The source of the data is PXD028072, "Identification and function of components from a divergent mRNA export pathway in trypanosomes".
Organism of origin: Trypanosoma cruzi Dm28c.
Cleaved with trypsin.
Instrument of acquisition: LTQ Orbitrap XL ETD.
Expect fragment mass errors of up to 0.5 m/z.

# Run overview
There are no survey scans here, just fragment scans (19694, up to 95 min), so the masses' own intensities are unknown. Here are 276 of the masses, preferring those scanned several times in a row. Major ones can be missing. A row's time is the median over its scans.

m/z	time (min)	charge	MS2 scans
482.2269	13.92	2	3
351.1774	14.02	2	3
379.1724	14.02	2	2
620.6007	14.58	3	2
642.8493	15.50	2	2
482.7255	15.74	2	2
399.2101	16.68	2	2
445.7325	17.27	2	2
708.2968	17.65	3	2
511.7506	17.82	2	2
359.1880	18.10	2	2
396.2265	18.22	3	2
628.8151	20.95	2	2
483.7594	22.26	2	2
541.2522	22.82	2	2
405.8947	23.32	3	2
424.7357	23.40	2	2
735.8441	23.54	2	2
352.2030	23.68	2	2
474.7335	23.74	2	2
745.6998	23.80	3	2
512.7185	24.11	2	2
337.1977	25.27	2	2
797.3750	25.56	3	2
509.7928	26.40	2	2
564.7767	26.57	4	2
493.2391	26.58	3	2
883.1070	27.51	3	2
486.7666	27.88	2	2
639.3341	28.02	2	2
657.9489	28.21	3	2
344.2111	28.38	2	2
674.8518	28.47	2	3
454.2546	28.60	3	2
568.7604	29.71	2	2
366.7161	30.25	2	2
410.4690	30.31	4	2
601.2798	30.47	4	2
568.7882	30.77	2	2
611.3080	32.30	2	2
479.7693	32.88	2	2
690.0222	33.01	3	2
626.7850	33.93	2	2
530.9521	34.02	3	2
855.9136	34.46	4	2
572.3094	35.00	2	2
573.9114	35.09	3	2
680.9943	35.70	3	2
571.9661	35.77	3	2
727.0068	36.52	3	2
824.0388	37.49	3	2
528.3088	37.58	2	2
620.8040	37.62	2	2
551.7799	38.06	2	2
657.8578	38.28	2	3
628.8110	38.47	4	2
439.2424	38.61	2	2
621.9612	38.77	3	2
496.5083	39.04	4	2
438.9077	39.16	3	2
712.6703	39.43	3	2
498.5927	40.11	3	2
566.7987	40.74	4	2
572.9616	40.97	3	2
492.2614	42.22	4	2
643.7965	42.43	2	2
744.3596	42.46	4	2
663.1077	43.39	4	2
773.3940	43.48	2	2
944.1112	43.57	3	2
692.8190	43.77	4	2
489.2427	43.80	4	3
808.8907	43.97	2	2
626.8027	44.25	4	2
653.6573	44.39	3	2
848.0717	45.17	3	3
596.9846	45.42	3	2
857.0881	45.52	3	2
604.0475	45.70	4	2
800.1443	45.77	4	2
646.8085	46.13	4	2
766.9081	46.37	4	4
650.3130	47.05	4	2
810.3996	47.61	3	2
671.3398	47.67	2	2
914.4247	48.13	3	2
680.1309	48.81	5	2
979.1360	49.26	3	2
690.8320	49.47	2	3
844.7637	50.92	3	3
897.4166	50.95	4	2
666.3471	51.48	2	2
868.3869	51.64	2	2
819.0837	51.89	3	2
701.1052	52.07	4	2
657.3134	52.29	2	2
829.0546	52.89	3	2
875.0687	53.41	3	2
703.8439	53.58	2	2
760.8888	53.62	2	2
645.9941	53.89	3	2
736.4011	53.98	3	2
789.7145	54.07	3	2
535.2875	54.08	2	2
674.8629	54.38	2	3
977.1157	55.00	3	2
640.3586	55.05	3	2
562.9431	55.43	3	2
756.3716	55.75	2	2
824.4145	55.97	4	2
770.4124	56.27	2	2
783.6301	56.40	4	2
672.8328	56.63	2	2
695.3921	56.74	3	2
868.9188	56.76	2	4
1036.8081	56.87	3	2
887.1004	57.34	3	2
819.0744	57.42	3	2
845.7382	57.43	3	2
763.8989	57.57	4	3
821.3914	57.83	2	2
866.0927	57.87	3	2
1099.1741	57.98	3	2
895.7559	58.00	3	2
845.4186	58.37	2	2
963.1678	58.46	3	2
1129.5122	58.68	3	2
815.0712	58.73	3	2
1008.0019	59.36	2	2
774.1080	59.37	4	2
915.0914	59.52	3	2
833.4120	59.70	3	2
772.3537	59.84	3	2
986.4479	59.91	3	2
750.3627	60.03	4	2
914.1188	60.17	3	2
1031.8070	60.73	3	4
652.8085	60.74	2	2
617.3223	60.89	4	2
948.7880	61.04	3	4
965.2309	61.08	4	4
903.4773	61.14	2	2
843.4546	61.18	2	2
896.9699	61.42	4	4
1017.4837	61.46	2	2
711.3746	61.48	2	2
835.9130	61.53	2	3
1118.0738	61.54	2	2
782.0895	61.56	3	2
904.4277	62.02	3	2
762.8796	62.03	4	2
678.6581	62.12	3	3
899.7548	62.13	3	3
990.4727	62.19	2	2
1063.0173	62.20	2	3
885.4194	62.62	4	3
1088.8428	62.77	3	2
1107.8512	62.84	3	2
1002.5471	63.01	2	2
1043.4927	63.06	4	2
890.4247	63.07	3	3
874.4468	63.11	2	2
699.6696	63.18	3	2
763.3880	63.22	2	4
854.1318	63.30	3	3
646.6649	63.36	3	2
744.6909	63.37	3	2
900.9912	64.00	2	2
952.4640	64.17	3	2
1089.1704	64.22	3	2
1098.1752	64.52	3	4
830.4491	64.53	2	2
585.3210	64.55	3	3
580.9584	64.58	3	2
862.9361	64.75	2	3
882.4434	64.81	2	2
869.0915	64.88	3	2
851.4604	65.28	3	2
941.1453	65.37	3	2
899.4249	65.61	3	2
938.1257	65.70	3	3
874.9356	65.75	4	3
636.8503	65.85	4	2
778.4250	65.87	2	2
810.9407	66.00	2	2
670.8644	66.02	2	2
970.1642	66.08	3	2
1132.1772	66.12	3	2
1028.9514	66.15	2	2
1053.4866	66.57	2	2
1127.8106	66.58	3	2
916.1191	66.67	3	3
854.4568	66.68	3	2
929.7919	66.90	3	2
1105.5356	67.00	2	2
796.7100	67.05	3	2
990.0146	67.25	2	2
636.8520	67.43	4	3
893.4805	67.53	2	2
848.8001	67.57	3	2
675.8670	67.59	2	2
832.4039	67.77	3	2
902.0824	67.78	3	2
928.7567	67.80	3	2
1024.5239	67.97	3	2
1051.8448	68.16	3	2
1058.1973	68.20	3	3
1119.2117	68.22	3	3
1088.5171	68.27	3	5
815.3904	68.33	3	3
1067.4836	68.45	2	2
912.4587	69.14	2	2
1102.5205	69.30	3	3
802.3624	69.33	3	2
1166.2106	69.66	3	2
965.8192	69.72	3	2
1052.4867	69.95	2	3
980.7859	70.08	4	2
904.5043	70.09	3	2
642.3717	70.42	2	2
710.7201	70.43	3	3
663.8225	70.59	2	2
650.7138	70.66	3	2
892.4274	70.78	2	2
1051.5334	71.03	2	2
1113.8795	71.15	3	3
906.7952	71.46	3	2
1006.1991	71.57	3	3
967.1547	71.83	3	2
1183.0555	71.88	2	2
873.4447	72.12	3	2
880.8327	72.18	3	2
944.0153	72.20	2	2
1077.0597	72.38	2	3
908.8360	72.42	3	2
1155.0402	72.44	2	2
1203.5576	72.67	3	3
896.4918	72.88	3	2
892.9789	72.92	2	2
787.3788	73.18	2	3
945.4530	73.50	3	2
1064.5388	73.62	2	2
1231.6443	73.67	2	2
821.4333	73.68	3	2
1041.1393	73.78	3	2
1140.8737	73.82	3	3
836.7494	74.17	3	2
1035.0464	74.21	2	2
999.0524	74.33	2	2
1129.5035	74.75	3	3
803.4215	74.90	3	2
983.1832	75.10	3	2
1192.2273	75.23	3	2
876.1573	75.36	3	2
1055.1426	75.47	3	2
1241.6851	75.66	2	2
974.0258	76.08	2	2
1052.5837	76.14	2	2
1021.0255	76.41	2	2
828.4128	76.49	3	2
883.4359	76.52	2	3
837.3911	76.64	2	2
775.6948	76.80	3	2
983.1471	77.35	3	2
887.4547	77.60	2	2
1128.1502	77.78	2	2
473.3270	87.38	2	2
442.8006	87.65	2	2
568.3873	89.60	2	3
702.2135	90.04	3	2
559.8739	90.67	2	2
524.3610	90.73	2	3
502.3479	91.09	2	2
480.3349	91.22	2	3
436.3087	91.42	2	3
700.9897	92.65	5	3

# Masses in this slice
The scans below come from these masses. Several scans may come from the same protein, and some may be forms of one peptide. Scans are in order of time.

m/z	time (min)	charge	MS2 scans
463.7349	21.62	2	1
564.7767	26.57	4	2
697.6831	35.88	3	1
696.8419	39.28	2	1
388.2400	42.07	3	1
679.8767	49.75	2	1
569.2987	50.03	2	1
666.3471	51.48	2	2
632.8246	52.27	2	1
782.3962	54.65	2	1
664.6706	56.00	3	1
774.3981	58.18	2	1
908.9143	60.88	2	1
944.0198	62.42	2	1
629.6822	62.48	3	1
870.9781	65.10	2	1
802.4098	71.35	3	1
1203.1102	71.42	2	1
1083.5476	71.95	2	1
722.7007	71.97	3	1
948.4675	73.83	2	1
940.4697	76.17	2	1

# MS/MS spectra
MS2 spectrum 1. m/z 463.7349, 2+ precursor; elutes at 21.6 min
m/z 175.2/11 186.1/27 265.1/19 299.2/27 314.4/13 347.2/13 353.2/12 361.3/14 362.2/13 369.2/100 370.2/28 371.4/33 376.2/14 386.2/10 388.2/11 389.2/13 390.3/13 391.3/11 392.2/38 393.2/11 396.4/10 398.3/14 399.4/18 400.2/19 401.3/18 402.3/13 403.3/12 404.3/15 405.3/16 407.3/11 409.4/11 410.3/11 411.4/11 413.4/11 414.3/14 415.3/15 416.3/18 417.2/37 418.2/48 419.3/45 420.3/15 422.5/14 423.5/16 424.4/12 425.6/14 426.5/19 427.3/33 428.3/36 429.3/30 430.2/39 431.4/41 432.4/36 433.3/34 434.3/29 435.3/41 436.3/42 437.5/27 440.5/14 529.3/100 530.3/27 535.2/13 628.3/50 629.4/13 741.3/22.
Hits:
* GQLVHC(cam)GR - very strong
From: J domain-containing protein (TCDM_00498, V5C1R6)
Annotation:
m/z 175.2: y1
m/z 186.1: b2
m/z 265.1: y4^2
m/z 299.2: b3
m/z 371.4: y6^2
m/z 392.2: y3
m/z 393.2: y3 13C
m/z 398.3: b4
m/z 435.3: y7^2
m/z 529.3: y4
m/z 530.3: y4 13C
m/z 628.3: y5
m/z 629.4: y5 13C
m/z 741.3: y6

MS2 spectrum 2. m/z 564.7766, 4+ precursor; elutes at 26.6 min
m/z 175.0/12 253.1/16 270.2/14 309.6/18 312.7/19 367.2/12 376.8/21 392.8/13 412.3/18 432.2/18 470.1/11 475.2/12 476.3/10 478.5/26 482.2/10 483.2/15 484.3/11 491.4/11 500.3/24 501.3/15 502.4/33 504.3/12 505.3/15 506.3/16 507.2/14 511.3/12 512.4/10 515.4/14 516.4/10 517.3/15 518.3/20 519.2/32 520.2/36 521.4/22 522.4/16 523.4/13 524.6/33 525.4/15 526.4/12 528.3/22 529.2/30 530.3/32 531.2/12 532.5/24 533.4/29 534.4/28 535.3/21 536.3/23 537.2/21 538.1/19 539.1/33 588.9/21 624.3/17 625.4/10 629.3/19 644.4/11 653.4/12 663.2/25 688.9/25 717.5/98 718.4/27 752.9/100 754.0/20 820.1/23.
Hits:
* LRPGEAQAGAEKGEEDADKER - very strong
From: J domain-containing protein (TCDM_00498, V5C1R6)
Annotation:
m/z 175.0: y1
m/z 270.2: b2
m/z 312.7: b6^2
m/z 367.2: b3
m/z 376.8: b7^2
m/z 412.3: b8^2
m/z 432.2: y3
m/z 502.4: y14^3
m/z 530.3: y4-17
m/z 531.2: y4-17 13C
m/z 588.9: y10^2
m/z 624.3: b6
m/z 653.4: y11^2
m/z 717.5: y13^2
m/z 752.9: y14^2
m/z 820.1: b16^2

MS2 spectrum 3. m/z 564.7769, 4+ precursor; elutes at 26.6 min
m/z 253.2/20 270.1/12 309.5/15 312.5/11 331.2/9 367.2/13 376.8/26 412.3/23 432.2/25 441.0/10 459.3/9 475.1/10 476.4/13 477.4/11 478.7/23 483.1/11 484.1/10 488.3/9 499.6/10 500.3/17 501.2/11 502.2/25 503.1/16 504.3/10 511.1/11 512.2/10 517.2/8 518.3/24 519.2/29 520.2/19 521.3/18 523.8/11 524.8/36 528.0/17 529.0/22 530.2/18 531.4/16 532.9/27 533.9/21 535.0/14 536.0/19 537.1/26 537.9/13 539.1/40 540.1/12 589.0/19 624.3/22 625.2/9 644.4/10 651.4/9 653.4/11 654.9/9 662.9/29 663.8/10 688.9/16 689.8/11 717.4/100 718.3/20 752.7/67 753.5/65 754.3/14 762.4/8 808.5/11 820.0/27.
The same precursor as scan 2 and at about the same time. The peaks in common include scan 2's b2, b3, b6, b16^2, y3, y10^2, y11^2 and y13^2.
Hits:
* LRPGEAQAGAEKGEEDADKER - very strong
From: J domain-containing protein (TCDM_00498, V5C1R6)
Annotation:
m/z 270.1: b2
m/z 367.2: b3
m/z 432.2: y3
m/z 476.4: b10^2
m/z 524.8: y9^2
m/z 589.0: y10^2
m/z 624.3: b6
m/z 625.2: b6 13C
m/z 653.4: y11^2
m/z 717.4: y13^2
m/z 752.7: y14^2 or b7
m/z 762.4: b15^2
m/z 820.0: b16^2

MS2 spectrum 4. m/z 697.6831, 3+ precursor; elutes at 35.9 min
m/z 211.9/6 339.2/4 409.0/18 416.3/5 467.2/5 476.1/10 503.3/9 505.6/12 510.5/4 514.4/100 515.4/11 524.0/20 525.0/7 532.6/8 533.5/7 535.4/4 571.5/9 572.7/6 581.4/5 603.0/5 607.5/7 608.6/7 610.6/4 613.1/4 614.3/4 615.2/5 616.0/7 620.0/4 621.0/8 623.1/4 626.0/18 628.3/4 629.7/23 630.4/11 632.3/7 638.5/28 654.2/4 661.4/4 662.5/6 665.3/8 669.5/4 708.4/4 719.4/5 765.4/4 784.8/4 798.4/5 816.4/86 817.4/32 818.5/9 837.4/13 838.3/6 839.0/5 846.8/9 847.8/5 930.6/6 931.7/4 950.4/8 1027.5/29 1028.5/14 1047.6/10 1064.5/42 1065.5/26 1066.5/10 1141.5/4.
Hits:
* TPHTTAVELNPNPSESPTAK - very strong
From: ABC transporter (TCDM_08166, V5D8T8)
Annotation:
m/z 409.0: y8^2
m/z 416.3: y4
m/z 476.1: b9^2
m/z 503.3: y5
m/z 514.4: y10^2
m/z 524.0: b10-18^2
m/z 532.6: b10^2
m/z 571.5: y11^2
m/z 629.7: b12-18^2 or b12-17^2
m/z 632.3: y6
m/z 638.5: b12^2
m/z 708.4: b7
m/z 719.4: y7
m/z 798.4: y8-18
m/z 816.4: y8
m/z 817.4: y8 13C
m/z 837.4: b8
m/z 838.3: b8 13C
m/z 930.6: y9
m/z 931.7: y9 13C
m/z 1027.5: y10
m/z 1028.5: y10 13C
m/z 1047.6: b10-17
m/z 1064.5: b10
m/z 1065.5: b10 13C
m/z 1141.5: y11

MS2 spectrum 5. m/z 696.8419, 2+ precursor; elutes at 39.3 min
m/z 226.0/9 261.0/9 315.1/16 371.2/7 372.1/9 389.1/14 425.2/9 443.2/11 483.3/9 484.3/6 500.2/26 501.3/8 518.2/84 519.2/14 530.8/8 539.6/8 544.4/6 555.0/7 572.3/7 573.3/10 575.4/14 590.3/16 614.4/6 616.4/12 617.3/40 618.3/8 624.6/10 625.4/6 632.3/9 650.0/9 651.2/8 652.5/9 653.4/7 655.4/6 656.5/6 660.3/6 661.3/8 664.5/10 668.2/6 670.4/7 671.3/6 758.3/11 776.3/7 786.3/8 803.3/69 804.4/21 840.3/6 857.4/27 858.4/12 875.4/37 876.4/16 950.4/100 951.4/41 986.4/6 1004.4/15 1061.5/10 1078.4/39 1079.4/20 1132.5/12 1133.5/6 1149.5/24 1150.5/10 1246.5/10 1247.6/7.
Hits:
* GSVAQFDAVEQNK - very strong
From: ABC transporter (TCDM_08166, V5D8T8)
Annotation:
m/z 226.0: b3-18
m/z 261.0: y2
m/z 315.1: b4
m/z 371.2: y3-18
m/z 372.1: y3-17
m/z 389.1: y3
m/z 425.2: b5-18
m/z 443.2: b5
m/z 500.2: y4-18
m/z 501.3: y4-18 13C
m/z 518.2: y4
m/z 519.2: y4 13C
m/z 539.6: y9^2
m/z 572.3: b6-18
m/z 573.3: b6-17
m/z 575.4: y10^2
m/z 590.3: b6
m/z 617.3: y5
m/z 618.3: y5 13C
m/z 670.4: y6-18
m/z 758.3: b8-18
m/z 776.3: b8
m/z 786.3: y7-17
m/z 803.3: y7
m/z 804.4: y7 13C
m/z 857.4: b9-18
m/z 858.4: b9-18 13C
m/z 875.4: b9
m/z 876.4: b9 13C
m/z 950.4: y8
m/z 951.4: y8 13C
m/z 986.4: b10-18
m/z 1004.4: b10
m/z 1078.4: y9
m/z 1079.4: y9 13C
m/z 1132.5: b11
m/z 1133.5: b11 13C
m/z 1149.5: y10
m/z 1150.5: y10 13C
m/z 1246.5: b12
m/z 1247.6: b12 13C

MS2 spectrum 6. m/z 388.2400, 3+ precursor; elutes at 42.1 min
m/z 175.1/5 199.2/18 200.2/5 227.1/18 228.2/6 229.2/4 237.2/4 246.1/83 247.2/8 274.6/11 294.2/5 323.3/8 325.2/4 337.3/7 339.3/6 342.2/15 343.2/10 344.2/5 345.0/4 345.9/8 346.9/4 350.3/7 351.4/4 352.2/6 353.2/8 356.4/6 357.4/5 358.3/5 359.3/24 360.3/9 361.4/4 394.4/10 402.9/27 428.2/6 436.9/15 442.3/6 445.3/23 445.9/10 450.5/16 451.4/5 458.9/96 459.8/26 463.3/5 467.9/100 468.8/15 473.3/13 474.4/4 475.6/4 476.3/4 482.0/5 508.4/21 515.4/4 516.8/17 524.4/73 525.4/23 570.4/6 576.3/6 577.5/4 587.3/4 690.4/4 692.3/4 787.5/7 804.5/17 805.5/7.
Hits:
* IVHLLNNIAR - very strong
From: ABC transporter (TCDM_08166, V5D8T8)
Annotation:
m/z 175.1: y1
m/z 246.1: y2
m/z 294.2: y5^2
m/z 342.2: y3-17 or y6-17^2
m/z 345.9: b6^2
m/z 350.3: b3
m/z 359.3: y3
m/z 402.9: b7^2
m/z 445.3: b4-18
m/z 450.5: b8-18^2
m/z 458.9: b8^2
m/z 463.3: b4
m/z 473.3: y4
m/z 474.4: y4 13C
m/z 576.3: b5
m/z 587.3: y5
m/z 690.4: b6
m/z 804.5: b7
m/z 805.5: b7 13C

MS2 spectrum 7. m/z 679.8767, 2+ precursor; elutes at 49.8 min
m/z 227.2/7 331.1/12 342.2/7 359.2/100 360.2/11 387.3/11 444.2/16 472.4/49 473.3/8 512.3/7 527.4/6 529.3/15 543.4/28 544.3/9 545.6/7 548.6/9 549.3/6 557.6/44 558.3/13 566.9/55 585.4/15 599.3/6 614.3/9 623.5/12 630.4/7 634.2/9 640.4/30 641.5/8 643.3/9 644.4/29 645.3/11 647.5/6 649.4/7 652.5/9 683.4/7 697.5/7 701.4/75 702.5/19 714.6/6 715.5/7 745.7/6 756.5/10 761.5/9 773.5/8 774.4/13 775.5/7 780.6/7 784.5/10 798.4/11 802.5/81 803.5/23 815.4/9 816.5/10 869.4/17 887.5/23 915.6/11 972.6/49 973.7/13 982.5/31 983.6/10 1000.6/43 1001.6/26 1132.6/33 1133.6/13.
Hits:
* ILC(cam)GLTGTALPSR - very strong
From: ABC transporter (TCDM_08166, V5D8T8)
Annotation:
m/z 227.2: b2
m/z 359.2: y3 or a3
m/z 387.3: b3
m/z 444.2: b4
m/z 472.4: y4
m/z 473.3: y4 13C
m/z 529.3: a5
m/z 543.4: y5
m/z 544.3: y5 13C
m/z 566.9: y11^2
m/z 623.5: y12^2
m/z 630.4: a6
m/z 640.4: b6-18
m/z 641.5: b6-18 13C
m/z 644.4: y6
m/z 645.3: y6 13C
m/z 683.4: y7-18
m/z 697.5: b7-18
m/z 701.4: y7
m/z 702.5: y7 13C
m/z 715.5: b7
m/z 784.5: y8-18
m/z 798.4: b8-18
m/z 802.5: y8
m/z 803.5: y8 13C
m/z 816.5: b8
m/z 869.4: b9-18
m/z 887.5: b9
m/z 915.6: y9
m/z 972.6: y10
m/z 973.7: y10 13C
m/z 982.5: b10-18
m/z 983.6: b10-18 13C
m/z 1000.6: b10
m/z 1001.6: b10 13C
m/z 1132.6: y11
m/z 1133.6: y11 13C

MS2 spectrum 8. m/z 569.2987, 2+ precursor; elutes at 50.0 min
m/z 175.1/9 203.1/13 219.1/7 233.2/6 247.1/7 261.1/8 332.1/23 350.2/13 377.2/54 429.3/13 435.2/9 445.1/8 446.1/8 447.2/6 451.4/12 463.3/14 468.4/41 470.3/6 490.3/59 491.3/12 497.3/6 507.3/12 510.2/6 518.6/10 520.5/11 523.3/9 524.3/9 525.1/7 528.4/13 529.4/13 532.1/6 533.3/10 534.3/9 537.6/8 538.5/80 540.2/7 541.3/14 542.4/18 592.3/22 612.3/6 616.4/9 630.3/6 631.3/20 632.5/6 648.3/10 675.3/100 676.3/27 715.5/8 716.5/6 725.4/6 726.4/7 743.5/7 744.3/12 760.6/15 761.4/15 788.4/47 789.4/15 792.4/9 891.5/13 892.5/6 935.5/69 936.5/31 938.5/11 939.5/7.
Hits:
* TTFLNAISDR - very strong
From: ABC transporter (TCDM_08166, V5D8T8)
Annotation:
m/z 175.1: y1 or a2
m/z 203.1: b2
m/z 332.1: b3-18
m/z 350.2: b3
m/z 377.2: y3
m/z 435.2: a4
m/z 463.3: b4
m/z 468.4: y8^2
m/z 490.3: y4
m/z 491.3: y4 13C
m/z 630.3: b6-18
m/z 631.3: b6-17
m/z 632.5: b6-17 13C
m/z 648.3: b6
m/z 675.3: y6
m/z 676.3: y6 13C
m/z 743.5: b7-18
m/z 744.3: b7-17
m/z 761.4: b7
m/z 788.4: y7
m/z 789.4: y7 13C
m/z 935.5: y8
m/z 936.5: y8 13C

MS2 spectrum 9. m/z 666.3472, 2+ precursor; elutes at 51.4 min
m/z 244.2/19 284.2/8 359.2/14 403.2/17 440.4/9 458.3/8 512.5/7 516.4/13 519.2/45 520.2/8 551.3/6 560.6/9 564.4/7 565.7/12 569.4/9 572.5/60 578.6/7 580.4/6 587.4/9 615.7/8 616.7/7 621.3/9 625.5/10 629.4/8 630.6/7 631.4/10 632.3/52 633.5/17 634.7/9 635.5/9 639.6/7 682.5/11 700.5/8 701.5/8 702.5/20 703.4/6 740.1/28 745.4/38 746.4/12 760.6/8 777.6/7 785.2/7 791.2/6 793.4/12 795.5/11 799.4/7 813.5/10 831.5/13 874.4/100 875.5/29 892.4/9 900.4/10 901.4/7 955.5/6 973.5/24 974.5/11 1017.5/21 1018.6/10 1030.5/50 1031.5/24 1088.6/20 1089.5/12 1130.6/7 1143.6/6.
Hits:
* TSIGVELIC(cam)DPK - very strong
From: ABC transporter (TCDM_08166, V5D8T8)
Annotation:
m/z 244.2: y2
m/z 284.2: b3-18
m/z 359.2: y3 or b4
m/z 458.3: b5
m/z 519.2: y4
m/z 520.2: y4 13C
m/z 569.4: b6-18
m/z 572.5: y10^2
m/z 587.4: b6
m/z 632.3: y5
m/z 633.5: y5 13C
m/z 682.5: b7-18
m/z 700.5: b7
m/z 745.4: y6
m/z 746.4: y6 13C
m/z 795.5: b8-18
m/z 813.5: b8
m/z 874.4: y7
m/z 875.5: y7 13C
m/z 973.5: y8 or b9
m/z 1030.5: y9
m/z 1031.5: y9 13C
m/z 1088.6: b10
m/z 1089.5: b10 13C
m/z 1143.6: y10

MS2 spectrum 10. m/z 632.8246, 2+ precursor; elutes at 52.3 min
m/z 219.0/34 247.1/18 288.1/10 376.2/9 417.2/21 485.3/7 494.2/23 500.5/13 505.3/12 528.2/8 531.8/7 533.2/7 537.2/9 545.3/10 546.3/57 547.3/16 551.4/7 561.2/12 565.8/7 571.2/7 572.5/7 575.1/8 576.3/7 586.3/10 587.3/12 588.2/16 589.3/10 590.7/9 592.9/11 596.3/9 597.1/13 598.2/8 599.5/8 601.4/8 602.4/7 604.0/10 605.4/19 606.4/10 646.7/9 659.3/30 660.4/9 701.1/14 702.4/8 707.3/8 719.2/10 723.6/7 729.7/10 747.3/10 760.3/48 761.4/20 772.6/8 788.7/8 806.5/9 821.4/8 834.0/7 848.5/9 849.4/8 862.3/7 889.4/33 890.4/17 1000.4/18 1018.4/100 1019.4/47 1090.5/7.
Hits:
* FVEETLEELR - very strong
From: ABC transporter (TCDM_08166, V5D8T8)
Annotation:
m/z 219.0: a2
m/z 247.1: b2
m/z 288.1: y2
m/z 376.2: b3
m/z 417.2: y3
m/z 505.3: b4
m/z 528.2: y4-18
m/z 546.3: y4
m/z 547.3: y4 13C
m/z 588.2: b5-18
m/z 659.3: y5
m/z 660.4: y5 13C
m/z 719.2: b6
m/z 760.3: y6
m/z 761.4: y6 13C
m/z 889.4: y7
m/z 890.4: y7 13C
m/z 1000.4: y8-18
m/z 1018.4: y8
m/z 1019.4: y8 13C
m/z 1090.5: b9

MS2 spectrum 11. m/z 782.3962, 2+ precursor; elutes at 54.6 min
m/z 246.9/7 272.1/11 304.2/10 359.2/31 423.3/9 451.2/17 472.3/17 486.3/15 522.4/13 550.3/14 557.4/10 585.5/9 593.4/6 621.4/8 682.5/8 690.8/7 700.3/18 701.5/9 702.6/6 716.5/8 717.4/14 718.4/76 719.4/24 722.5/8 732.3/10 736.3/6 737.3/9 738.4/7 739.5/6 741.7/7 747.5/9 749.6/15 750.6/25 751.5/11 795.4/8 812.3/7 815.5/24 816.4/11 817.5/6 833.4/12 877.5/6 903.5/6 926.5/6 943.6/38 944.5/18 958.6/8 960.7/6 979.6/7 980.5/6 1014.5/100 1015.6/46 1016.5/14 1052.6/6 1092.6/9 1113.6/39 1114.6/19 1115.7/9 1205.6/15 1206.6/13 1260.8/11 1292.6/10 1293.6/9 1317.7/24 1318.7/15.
Hits:
* M(ox)VGFVAQDDILSPR - very strong
From: ABC transporter (TCDM_08166, V5D8T8)
Annotation:
m/z 272.1: y2
m/z 304.2: b3
m/z 359.2: y3
m/z 423.3: a4
m/z 451.2: b4
m/z 472.3: y4
m/z 522.4: a5
m/z 550.3: b5
m/z 557.4: y10^2
m/z 585.5: y5
m/z 593.4: a6
m/z 621.4: b6
m/z 682.5: y6-18
m/z 700.3: y6
m/z 701.5: y6 13C
m/z 732.3: b7-17
m/z 815.5: y7
m/z 816.4: y7 13C
m/z 926.5: y8-17
m/z 943.6: y8
m/z 944.5: y8 13C
m/z 979.6: b9
m/z 1014.5: y9
m/z 1015.6: y9 13C
m/z 1092.6: b10
m/z 1113.6: y10
m/z 1114.6: y10 13C
m/z 1205.6: b11
m/z 1206.6: b11 13C
m/z 1260.8: y11
m/z 1292.6: b12
m/z 1293.6: b12 13C
m/z 1317.7: y12
m/z 1318.7: y12 13C

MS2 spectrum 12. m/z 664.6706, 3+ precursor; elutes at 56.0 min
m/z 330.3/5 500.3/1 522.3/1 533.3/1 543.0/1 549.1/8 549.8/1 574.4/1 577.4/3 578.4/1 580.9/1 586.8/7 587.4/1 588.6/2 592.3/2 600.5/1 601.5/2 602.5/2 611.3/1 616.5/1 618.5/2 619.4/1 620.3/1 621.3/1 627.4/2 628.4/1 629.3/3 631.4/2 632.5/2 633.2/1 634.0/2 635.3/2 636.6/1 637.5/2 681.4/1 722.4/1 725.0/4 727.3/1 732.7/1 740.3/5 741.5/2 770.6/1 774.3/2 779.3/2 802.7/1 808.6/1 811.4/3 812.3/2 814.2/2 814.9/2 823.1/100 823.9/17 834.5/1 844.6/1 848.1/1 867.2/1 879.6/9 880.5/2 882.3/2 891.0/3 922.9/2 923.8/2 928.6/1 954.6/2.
Hits:
* FSIPVSWHNLAYSANGTK - very strong
From: ABC transporter (TCDM_08166, V5D8T8)
Annotation:
m/z 330.3: b3-18
m/z 549.1: y15^3
m/z 577.4: y6
m/z 578.4: y6 13C
m/z 586.8: y16^3
m/z 725.0: y13^2
m/z 740.3: y7
m/z 741.5: y7 13C
m/z 811.4: y8
m/z 823.1: y15^2
m/z 879.6: y16^2
m/z 923.8: b17^2

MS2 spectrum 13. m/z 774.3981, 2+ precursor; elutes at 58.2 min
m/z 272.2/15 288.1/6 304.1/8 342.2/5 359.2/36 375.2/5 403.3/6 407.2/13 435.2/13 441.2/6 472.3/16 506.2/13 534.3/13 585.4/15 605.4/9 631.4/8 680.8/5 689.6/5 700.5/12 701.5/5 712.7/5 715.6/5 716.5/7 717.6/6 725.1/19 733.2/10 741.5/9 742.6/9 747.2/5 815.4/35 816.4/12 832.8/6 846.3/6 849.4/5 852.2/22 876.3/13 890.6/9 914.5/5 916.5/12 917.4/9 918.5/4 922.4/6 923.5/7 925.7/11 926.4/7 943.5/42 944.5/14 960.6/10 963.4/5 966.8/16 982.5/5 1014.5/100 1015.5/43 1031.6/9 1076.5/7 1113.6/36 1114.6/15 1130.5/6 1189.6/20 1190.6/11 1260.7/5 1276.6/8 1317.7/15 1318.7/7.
Compared with scan 11, this peptide measures about 16.00 Da lighter. Recurring here: that scan's y5, y6, y7, y8, y9, y10, y11 and y12. Moved by the same mass: that scan's b3 to 288.1, b4 to 435.2, b5 to 534.3, b6 to 605.4, b9 to 963.4.
Hits:
* MVGFVAQDDILSPR - very strong
From: ABC transporter (TCDM_08166, V5D8T8)
Annotation:
m/z 272.2: y2
m/z 288.1: b3
m/z 342.2: y3-17
m/z 359.2: y3
m/z 407.2: a4
m/z 435.2: b4
m/z 472.3: y4
m/z 506.2: a5
m/z 534.3: b5
m/z 585.4: y5
m/z 605.4: b6
m/z 700.5: y6
m/z 701.5: y6 13C
m/z 716.5: b7-17
m/z 733.2: b7
m/z 815.4: y7
m/z 816.4: y7 13C
m/z 926.4: y8-17
m/z 943.5: y8
m/z 944.5: y8 13C
m/z 963.4: b9
m/z 1014.5: y9
m/z 1015.5: y9 13C
m/z 1076.5: b10
m/z 1113.6: y10
m/z 1114.6: y10 13C
m/z 1189.6: b11
m/z 1190.6: b11 13C
m/z 1260.7: y11
m/z 1276.6: b12
m/z 1317.7: y12
m/z 1318.7: y12 13C

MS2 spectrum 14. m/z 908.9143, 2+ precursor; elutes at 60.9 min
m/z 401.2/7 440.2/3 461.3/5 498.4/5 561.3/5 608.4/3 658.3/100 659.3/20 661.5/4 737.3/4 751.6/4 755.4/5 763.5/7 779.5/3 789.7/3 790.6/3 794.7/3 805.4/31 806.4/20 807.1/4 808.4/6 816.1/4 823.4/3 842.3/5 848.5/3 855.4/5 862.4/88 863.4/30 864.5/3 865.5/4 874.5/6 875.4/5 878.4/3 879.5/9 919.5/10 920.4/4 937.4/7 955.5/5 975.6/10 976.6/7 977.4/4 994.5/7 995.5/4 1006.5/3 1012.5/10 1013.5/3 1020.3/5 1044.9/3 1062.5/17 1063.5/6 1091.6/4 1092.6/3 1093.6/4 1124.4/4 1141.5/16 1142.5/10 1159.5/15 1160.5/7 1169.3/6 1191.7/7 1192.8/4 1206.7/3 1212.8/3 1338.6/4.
Hits:
* SVEYFESIGFPC(cam)PER - very strong
From: ABC transporter (TCDM_08166, V5D8T8)
Annotation:
m/z 401.2: y3
m/z 461.3: b4-18
m/z 561.3: y4
m/z 608.4: b5-18
m/z 658.3: y5
m/z 659.3: y5 13C
m/z 737.3: b6-18
m/z 755.4: b6
m/z 805.4: y6
m/z 806.4: y6 13C
m/z 842.3: b7
m/z 862.4: y7
m/z 863.4: y7 13C
m/z 865.5: y14^2
m/z 937.4: b8-18
m/z 955.5: b8
m/z 975.6: y8
m/z 976.6: y8 13C
m/z 994.5: b9-18
m/z 995.5: b9-18 13C
m/z 1012.5: b9
m/z 1013.5: b9 13C
m/z 1062.5: y9
m/z 1063.5: y9 13C
m/z 1141.5: b10-18
m/z 1142.5: b10-18 13C
m/z 1159.5: b10
m/z 1160.5: b10 13C
m/z 1191.7: y10
m/z 1192.8: y10 13C
m/z 1338.6: y11

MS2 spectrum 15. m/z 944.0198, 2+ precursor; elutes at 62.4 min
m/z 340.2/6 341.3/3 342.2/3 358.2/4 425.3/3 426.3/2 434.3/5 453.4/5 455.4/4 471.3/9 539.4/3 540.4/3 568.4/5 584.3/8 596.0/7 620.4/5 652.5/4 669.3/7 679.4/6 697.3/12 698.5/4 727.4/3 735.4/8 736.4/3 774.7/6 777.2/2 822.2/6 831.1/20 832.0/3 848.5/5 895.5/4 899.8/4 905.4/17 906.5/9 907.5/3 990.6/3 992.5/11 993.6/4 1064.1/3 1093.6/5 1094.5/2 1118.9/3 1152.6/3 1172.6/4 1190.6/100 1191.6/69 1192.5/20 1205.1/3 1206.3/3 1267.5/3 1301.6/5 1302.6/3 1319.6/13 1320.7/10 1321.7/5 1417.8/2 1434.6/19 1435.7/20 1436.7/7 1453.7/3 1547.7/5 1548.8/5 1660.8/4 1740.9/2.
Hits:
* ILLLDEPTSGLDSVTSVK - very strong
From: ABC transporter (TCDM_08166, V5D8T8)
Annotation:
m/z 340.2: b3
m/z 425.3: a4
m/z 434.3: y4
m/z 568.4: b5
m/z 596.0: y12^2
m/z 620.4: y6
m/z 669.3: a6
m/z 679.4: b6-18
m/z 697.3: b6
m/z 698.5: b6 13C
m/z 735.4: y7
m/z 736.4: y7 13C
m/z 831.1: y16^2
m/z 848.5: y8
m/z 895.5: b8
m/z 905.4: y9
m/z 906.5: y9 13C
m/z 992.5: y10
m/z 993.6: y10 13C
m/z 1093.6: y11
m/z 1094.5: y11 13C
m/z 1152.6: b11
m/z 1172.6: y12-18
m/z 1190.6: y12
m/z 1191.6: y12 13C
m/z 1267.5: b12
m/z 1301.6: y13-18
m/z 1319.6: y13
m/z 1320.7: y13 13C
m/z 1417.8: y14-17
m/z 1434.6: y14
m/z 1435.7: b14-18
m/z 1436.7: b14-18 13C
m/z 1453.7: b14
m/z 1547.7: y15
m/z 1548.8: y15 13C
m/z 1660.8: y16
m/z 1740.9: b17

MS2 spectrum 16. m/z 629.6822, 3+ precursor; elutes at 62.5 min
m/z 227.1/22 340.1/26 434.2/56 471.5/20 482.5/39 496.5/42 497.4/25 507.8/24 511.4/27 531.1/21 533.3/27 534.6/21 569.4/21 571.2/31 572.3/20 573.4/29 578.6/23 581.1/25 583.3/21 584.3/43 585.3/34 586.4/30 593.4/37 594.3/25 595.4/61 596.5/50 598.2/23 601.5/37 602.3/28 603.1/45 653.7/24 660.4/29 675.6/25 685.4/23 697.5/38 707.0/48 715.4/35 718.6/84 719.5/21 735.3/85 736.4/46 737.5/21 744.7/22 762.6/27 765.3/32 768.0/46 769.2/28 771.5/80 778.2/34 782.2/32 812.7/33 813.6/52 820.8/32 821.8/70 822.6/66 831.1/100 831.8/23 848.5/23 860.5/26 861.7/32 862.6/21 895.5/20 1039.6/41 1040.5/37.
Same neutral mass as scan 15, at another charge and at about the same time. The peaks in common include scan 15's b3, b6, b8, y4, y7, y8 and y16^2.
Hits:
* ILLLDEPTSGLDSVTSVK - very strong
From: ABC transporter (TCDM_08166, V5D8T8)
Annotation:
m/z 227.1: b2
m/z 340.1: b3
m/z 434.2: y4
m/z 511.4: b10-18^2
m/z 533.3: y5
m/z 602.3: y6-18
m/z 660.4: y13^2
m/z 697.5: b6
m/z 735.3: y7
m/z 736.4: y7 13C
m/z 778.2: b15^2
m/z 821.8: b16^2
m/z 831.1: y16^2
m/z 848.5: y8
m/z 895.5: b8
m/z 1039.6: b10

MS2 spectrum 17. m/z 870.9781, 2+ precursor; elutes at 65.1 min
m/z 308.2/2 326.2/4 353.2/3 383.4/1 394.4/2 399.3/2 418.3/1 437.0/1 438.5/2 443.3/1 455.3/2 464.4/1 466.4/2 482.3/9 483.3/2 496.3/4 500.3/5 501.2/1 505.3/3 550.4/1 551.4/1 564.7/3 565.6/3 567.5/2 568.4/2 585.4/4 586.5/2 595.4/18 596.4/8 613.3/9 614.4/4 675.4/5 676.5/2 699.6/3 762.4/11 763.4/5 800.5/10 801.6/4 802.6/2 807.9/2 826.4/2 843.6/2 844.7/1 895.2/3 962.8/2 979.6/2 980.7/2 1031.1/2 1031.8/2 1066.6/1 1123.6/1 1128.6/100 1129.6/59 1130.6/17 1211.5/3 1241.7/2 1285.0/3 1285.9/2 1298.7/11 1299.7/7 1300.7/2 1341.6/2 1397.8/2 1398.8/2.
Hits:
* ETIVGIPGLVSGLSGGER - very strong
From: ABC transporter (TCDM_08166, V5D8T8)
Annotation:
m/z 326.2: b3-18
m/z 418.3: y4
m/z 482.3: b5-18
m/z 483.3: b5-18 13C
m/z 500.3: b5
m/z 501.2: b5 13C
m/z 505.3: y5
m/z 564.7: y12^2
m/z 585.4: a6
m/z 595.4: b6-18
m/z 613.3: b6
m/z 614.4: b6 13C
m/z 675.4: y7
m/z 676.5: y7 13C
m/z 699.6: y15^2
m/z 762.4: y8
m/z 763.4: y8 13C
m/z 843.6: y9-18
m/z 844.7: y9-18 13C
m/z 979.6: b10
m/z 1066.6: b11
m/z 1123.6: b12
m/z 1128.6: y12
m/z 1129.6: y12 13C
m/z 1241.7: y13
m/z 1298.7: y14
m/z 1299.7: y14 13C

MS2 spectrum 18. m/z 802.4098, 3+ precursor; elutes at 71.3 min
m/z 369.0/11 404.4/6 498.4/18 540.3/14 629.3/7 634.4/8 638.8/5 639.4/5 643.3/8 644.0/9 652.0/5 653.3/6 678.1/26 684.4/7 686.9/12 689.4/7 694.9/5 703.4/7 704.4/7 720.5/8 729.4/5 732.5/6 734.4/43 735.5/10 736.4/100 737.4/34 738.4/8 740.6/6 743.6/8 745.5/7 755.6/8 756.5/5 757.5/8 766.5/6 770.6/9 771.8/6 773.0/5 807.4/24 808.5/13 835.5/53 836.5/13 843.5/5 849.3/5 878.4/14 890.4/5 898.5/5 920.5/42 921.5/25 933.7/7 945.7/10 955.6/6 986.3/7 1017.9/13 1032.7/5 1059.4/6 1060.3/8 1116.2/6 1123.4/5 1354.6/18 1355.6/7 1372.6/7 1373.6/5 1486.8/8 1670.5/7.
Hits:
* (pyro)-QKGNEPQIEDYSIIAPGFFIR - very strong
From: ABC transporter (TCDM_08166, V5D8T8)
Annotation:
m/z 369.0: y6^2
m/z 404.4: y7^2
m/z 540.3: b5
m/z 634.4: b11-18^2
m/z 639.4: y5
m/z 643.3: b11^2
m/z 678.1: b12-18^2
m/z 686.9: b12^2
m/z 734.4: b13-18^2
m/z 736.4: y6
m/z 737.4: y6 13C
m/z 743.6: b13^2
m/z 755.6: y13-18^2
m/z 807.4: y7
m/z 808.5: y7 13C
m/z 835.5: b15^2
m/z 878.4: b8
m/z 920.5: y8
m/z 921.5: y8 13C
m/z 933.7: y16^2
m/z 986.3: b18^2
m/z 1059.4: b19^2
m/z 1116.2: b20^2
m/z 1354.6: b12-18
m/z 1372.6: b12
m/z 1373.6: b12 13C

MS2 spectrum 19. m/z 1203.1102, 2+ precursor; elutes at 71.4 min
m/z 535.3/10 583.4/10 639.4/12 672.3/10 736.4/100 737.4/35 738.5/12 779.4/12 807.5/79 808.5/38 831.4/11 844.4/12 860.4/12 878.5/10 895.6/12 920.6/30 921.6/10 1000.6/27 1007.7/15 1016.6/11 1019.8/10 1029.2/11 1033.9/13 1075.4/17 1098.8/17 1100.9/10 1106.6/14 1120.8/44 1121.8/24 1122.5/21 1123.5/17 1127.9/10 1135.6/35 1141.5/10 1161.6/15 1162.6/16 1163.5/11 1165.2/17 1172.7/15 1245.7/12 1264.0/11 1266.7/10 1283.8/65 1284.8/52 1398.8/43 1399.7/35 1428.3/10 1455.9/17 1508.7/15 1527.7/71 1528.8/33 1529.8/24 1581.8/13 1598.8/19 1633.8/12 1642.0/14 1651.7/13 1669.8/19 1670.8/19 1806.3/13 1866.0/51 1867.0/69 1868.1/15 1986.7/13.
Same neutral mass as scan 18, in a different charge state and at about the same time. Recurring here: scan 18's b8, y5, y6, y7 and y8.
Hits:
* (pyro)-QKGNEPQIEDYSIIAPGFFIR - very strong
From: ABC transporter (TCDM_08166, V5D8T8)
Annotation:
m/z 639.4: y5
m/z 736.4: y6
m/z 737.4: y6 13C
m/z 807.5: y7
m/z 808.5: y7 13C
m/z 860.4: b8-18
m/z 878.5: b8
m/z 920.6: y8
m/z 921.6: y8 13C
m/z 1016.6: y9-17
m/z 1120.8: y10
m/z 1121.8: y10 13C
m/z 1122.5: b10
m/z 1123.5: b10 13C
m/z 1266.7: y11-17
m/z 1283.8: y11
m/z 1284.8: y11 13C
m/z 1398.8: y12
m/z 1399.7: y12 13C
m/z 1527.7: y13
m/z 1528.8: y13 13C
m/z 1581.8: b14-17
m/z 1598.8: b14
m/z 1669.8: b15
m/z 1670.8: b15 13C
m/z 1866.0: y16
m/z 1867.0: y16 13C

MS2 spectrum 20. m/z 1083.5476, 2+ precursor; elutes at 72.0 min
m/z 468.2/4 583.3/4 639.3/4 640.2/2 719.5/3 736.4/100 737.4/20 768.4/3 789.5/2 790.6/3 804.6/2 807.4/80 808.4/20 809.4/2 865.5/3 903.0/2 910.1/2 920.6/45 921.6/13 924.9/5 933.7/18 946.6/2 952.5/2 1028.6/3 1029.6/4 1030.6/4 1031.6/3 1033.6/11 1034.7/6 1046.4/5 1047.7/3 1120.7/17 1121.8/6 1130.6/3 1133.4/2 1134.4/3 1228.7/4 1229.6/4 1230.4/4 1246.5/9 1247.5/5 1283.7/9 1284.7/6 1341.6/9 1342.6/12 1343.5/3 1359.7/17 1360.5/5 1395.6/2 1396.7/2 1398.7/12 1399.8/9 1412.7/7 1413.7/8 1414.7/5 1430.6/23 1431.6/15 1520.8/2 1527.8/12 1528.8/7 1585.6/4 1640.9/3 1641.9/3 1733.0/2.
Relative to scan 19, the neutral mass is about 239.13 Da lighter. The peaks in common include that scan's y6, y7, y8, y10, y11 and y12. Shifted by that mass: scan 19's b14 to 1359.7 (b12 here), b15 to 1430.6 (b13 here).
Hits:
* GNEPQIEDYSIIAPGFFIR - very strong
From: ABC transporter (TCDM_08166, V5D8T8)
Annotation:
m/z 719.5: y6-17
m/z 736.4: y6
m/z 737.4: y6 13C
m/z 768.4: b7
m/z 807.4: y7
m/z 808.4: y7 13C
m/z 865.5: b8-18
m/z 920.6: y8
m/z 921.6: y8 13C
m/z 933.7: y16^2
m/z 1033.6: y9
m/z 1034.7: y9 13C
m/z 1046.4: b9
m/z 1120.7: y10
m/z 1121.8: y10 13C
m/z 1133.4: b10
m/z 1228.7: b11-18
m/z 1246.5: b11
m/z 1247.5: b11 13C
m/z 1283.7: y11
m/z 1284.7: y11 13C
m/z 1341.6: b12-18
m/z 1342.6: b12-17
m/z 1343.5: b12-17 13C
m/z 1359.7: b12
m/z 1360.5: b12 13C
m/z 1398.7: y12
m/z 1399.8: y12 13C
m/z 1412.7: b13-18
m/z 1413.7: b13-17
m/z 1414.7: b13-17 13C
m/z 1430.6: b13
m/z 1431.6: b13 13C
m/z 1527.8: y13 or b14
m/z 1640.9: y14
m/z 1641.9: y14 13C

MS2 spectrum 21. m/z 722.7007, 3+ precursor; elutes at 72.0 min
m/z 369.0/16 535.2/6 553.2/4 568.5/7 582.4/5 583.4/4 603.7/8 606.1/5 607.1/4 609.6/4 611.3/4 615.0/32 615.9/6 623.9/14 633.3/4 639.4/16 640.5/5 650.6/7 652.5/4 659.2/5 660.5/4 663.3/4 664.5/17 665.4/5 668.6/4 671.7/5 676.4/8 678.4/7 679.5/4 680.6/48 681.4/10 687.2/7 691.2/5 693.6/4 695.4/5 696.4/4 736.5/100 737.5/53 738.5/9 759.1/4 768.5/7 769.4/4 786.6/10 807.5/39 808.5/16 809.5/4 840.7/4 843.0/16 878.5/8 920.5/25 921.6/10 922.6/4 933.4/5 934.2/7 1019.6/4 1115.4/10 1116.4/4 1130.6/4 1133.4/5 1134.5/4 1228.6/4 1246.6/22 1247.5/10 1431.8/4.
The same neutral mass as scan 20, at another charge and at about the same time. Recurring here: scan 20's b7, b10, b11, y6, y7 and y8.
Hits:
* GNEPQIEDYSIIAPGFFIR - strong
From: ABC transporter (TCDM_08166, V5D8T8)
Annotation:
m/z 369.0: y6^2
m/z 582.4: y4
m/z 611.3: a6
m/z 615.0: b11-18^2
m/z 623.9: b11^2
m/z 639.4: y5 or b6
m/z 680.6: b12^2
m/z 736.5: y6
m/z 737.5: y6 13C
m/z 768.5: b7
m/z 769.4: b7 13C
m/z 807.5: y7
m/z 808.5: y7 13C
m/z 920.5: y8
m/z 921.6: y8 13C
m/z 1115.4: b10-18
m/z 1133.4: b10
m/z 1134.5: b10 13C
m/z 1228.6: b11-18
m/z 1246.6: b11
m/z 1247.5: b11 13C

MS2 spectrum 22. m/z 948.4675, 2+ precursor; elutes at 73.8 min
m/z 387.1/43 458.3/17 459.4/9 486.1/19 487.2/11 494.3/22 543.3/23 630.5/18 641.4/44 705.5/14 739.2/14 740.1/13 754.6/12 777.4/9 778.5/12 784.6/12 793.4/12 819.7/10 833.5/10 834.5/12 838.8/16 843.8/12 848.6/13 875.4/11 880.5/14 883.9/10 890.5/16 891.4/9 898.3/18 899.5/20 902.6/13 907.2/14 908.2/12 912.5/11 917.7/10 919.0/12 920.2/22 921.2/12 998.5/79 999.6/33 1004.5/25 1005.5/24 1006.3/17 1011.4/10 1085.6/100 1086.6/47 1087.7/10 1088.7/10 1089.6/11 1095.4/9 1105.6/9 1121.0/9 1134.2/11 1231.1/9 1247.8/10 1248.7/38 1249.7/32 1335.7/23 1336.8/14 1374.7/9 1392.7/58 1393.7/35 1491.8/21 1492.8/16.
Hits:
* EQM(ox)VGSYSPFIFFLSK - very strong
From: ABC transporter (TCDM_08166, V5D8T8)
Annotation:
m/z 387.1: b3-18
m/z 486.1: b4-18
m/z 494.3: y4
m/z 543.3: b5-18
m/z 641.4: y5
m/z 754.6: y6
m/z 883.9: y15^2
m/z 898.3: b8
m/z 998.5: y8
m/z 999.6: y8 13C
m/z 1085.6: y9
m/z 1086.6: y9 13C
m/z 1248.7: y10
m/z 1249.7: y10 13C
m/z 1335.7: y11
m/z 1336.8: y11 13C
m/z 1374.7: y12-18 or a12
m/z 1392.7: y12
m/z 1393.7: y12 13C
m/z 1491.8: y13
m/z 1492.8: y13 13C

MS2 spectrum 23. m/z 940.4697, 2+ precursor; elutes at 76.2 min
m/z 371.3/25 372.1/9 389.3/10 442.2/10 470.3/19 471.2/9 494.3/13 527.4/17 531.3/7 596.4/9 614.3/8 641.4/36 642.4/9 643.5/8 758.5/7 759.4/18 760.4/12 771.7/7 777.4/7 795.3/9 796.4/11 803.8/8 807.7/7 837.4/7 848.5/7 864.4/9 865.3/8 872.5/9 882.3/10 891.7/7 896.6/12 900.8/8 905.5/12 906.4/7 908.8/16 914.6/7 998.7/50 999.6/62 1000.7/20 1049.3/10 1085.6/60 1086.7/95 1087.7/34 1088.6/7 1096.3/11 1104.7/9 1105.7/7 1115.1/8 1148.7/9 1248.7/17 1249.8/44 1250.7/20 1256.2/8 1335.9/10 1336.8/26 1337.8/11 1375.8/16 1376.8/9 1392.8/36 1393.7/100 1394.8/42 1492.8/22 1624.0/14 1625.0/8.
Against scan 22, the neutral mass is about 16.00 Da lighter. Shared peaks include that scan's y4, y5, y8, y9, y10, y11 and y12. Moved by the same mass: that scan's b8 to 882.3.
Hits:
* EQMVGSYSPFIFFLSK - very strong
From: ABC transporter (TCDM_08166, V5D8T8)
Annotation:
m/z 371.3: b3-18
m/z 470.3: b4-18
m/z 494.3: y4
m/z 527.4: b5-18
m/z 614.3: b6-18
m/z 641.4: y5
m/z 642.4: y5 13C
m/z 777.4: b7-18
m/z 795.3: b7
m/z 864.4: b8-18
m/z 882.3: b8
m/z 998.7: y8
m/z 1085.6: y9
m/z 1248.7: y10
m/z 1335.9: y11
m/z 1375.8: y12-17
m/z 1376.8: y12-17 13C
m/z 1392.8: y12

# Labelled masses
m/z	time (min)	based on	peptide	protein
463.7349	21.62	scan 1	GQLVHC(cam)GR	J domain-containing protein (V5C1R6)
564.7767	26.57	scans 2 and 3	LRPGEAQAGAEKGEEDADKER	J domain-containing protein (V5C1R6)
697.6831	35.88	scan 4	TPHTTAVELNPNPSESPTAK	ABC transporter (V5D8T8)
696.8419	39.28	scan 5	GSVAQFDAVEQNK	ABC transporter (V5D8T8)
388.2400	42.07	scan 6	IVHLLNNIAR	ABC transporter (V5D8T8)
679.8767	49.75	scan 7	ILC(cam)GLTGTALPSR	ABC transporter (V5D8T8)
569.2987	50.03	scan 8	TTFLNAISDR	ABC transporter (V5D8T8)
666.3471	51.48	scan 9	TSIGVELIC(cam)DPK	ABC transporter (V5D8T8)
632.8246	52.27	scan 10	FVEETLEELR	ABC transporter (V5D8T8)
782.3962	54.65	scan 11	M(ox)VGFVAQDDILSPR	ABC transporter (V5D8T8)
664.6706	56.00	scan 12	FSIPVSWHNLAYSANGTK	ABC transporter (V5D8T8)
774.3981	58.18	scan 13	MVGFVAQDDILSPR	ABC transporter (V5D8T8)
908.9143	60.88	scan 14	SVEYFESIGFPC(cam)PER	ABC transporter (V5D8T8)
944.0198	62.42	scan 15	ILLLDEPTSGLDSVTSVK	ABC transporter (V5D8T8)
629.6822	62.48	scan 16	ILLLDEPTSGLDSVTSVK	ABC transporter (V5D8T8)
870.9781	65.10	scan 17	ETIVGIPGLVSGLSGGER	ABC transporter (V5D8T8)
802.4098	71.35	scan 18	(pyro)-QKGNEPQIEDYSIIAPGFFIR	ABC transporter (V5D8T8)
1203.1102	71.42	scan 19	(pyro)-QKGNEPQIEDYSIIAPGFFIR	ABC transporter (V5D8T8)
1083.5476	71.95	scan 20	GNEPQIEDYSIIAPGFFIR	ABC transporter (V5D8T8)
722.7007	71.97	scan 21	GNEPQIEDYSIIAPGFFIR	ABC transporter (V5D8T8)
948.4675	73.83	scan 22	EQM(ox)VGSYSPFIFFLSK	ABC transporter (V5D8T8)
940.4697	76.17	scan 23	EQMVGSYSPFIFFLSK	ABC transporter (V5D8T8)

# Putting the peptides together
- Scans 1, 2 and 3: 2 peptides of J domain-containing protein (TCDM_00498, V5C1R6). These scans cover residues 150-170 and 193-200 of its 390 residues.
- Scans 4, 5, 6, 7, 8, 9, 10, 11, 12, 13, 14, 15, 16, 17, 18, 19, 20, 21, 22 and 23: 15 peptides of ABC transporter (TCDM_08166, V5D8T8). These scans cover residues 30-63, 70-100, 113-122, 149-162, 187-196, 202-219, 222-261, 301-315, 349-368 and 467-482 of its 665 residues.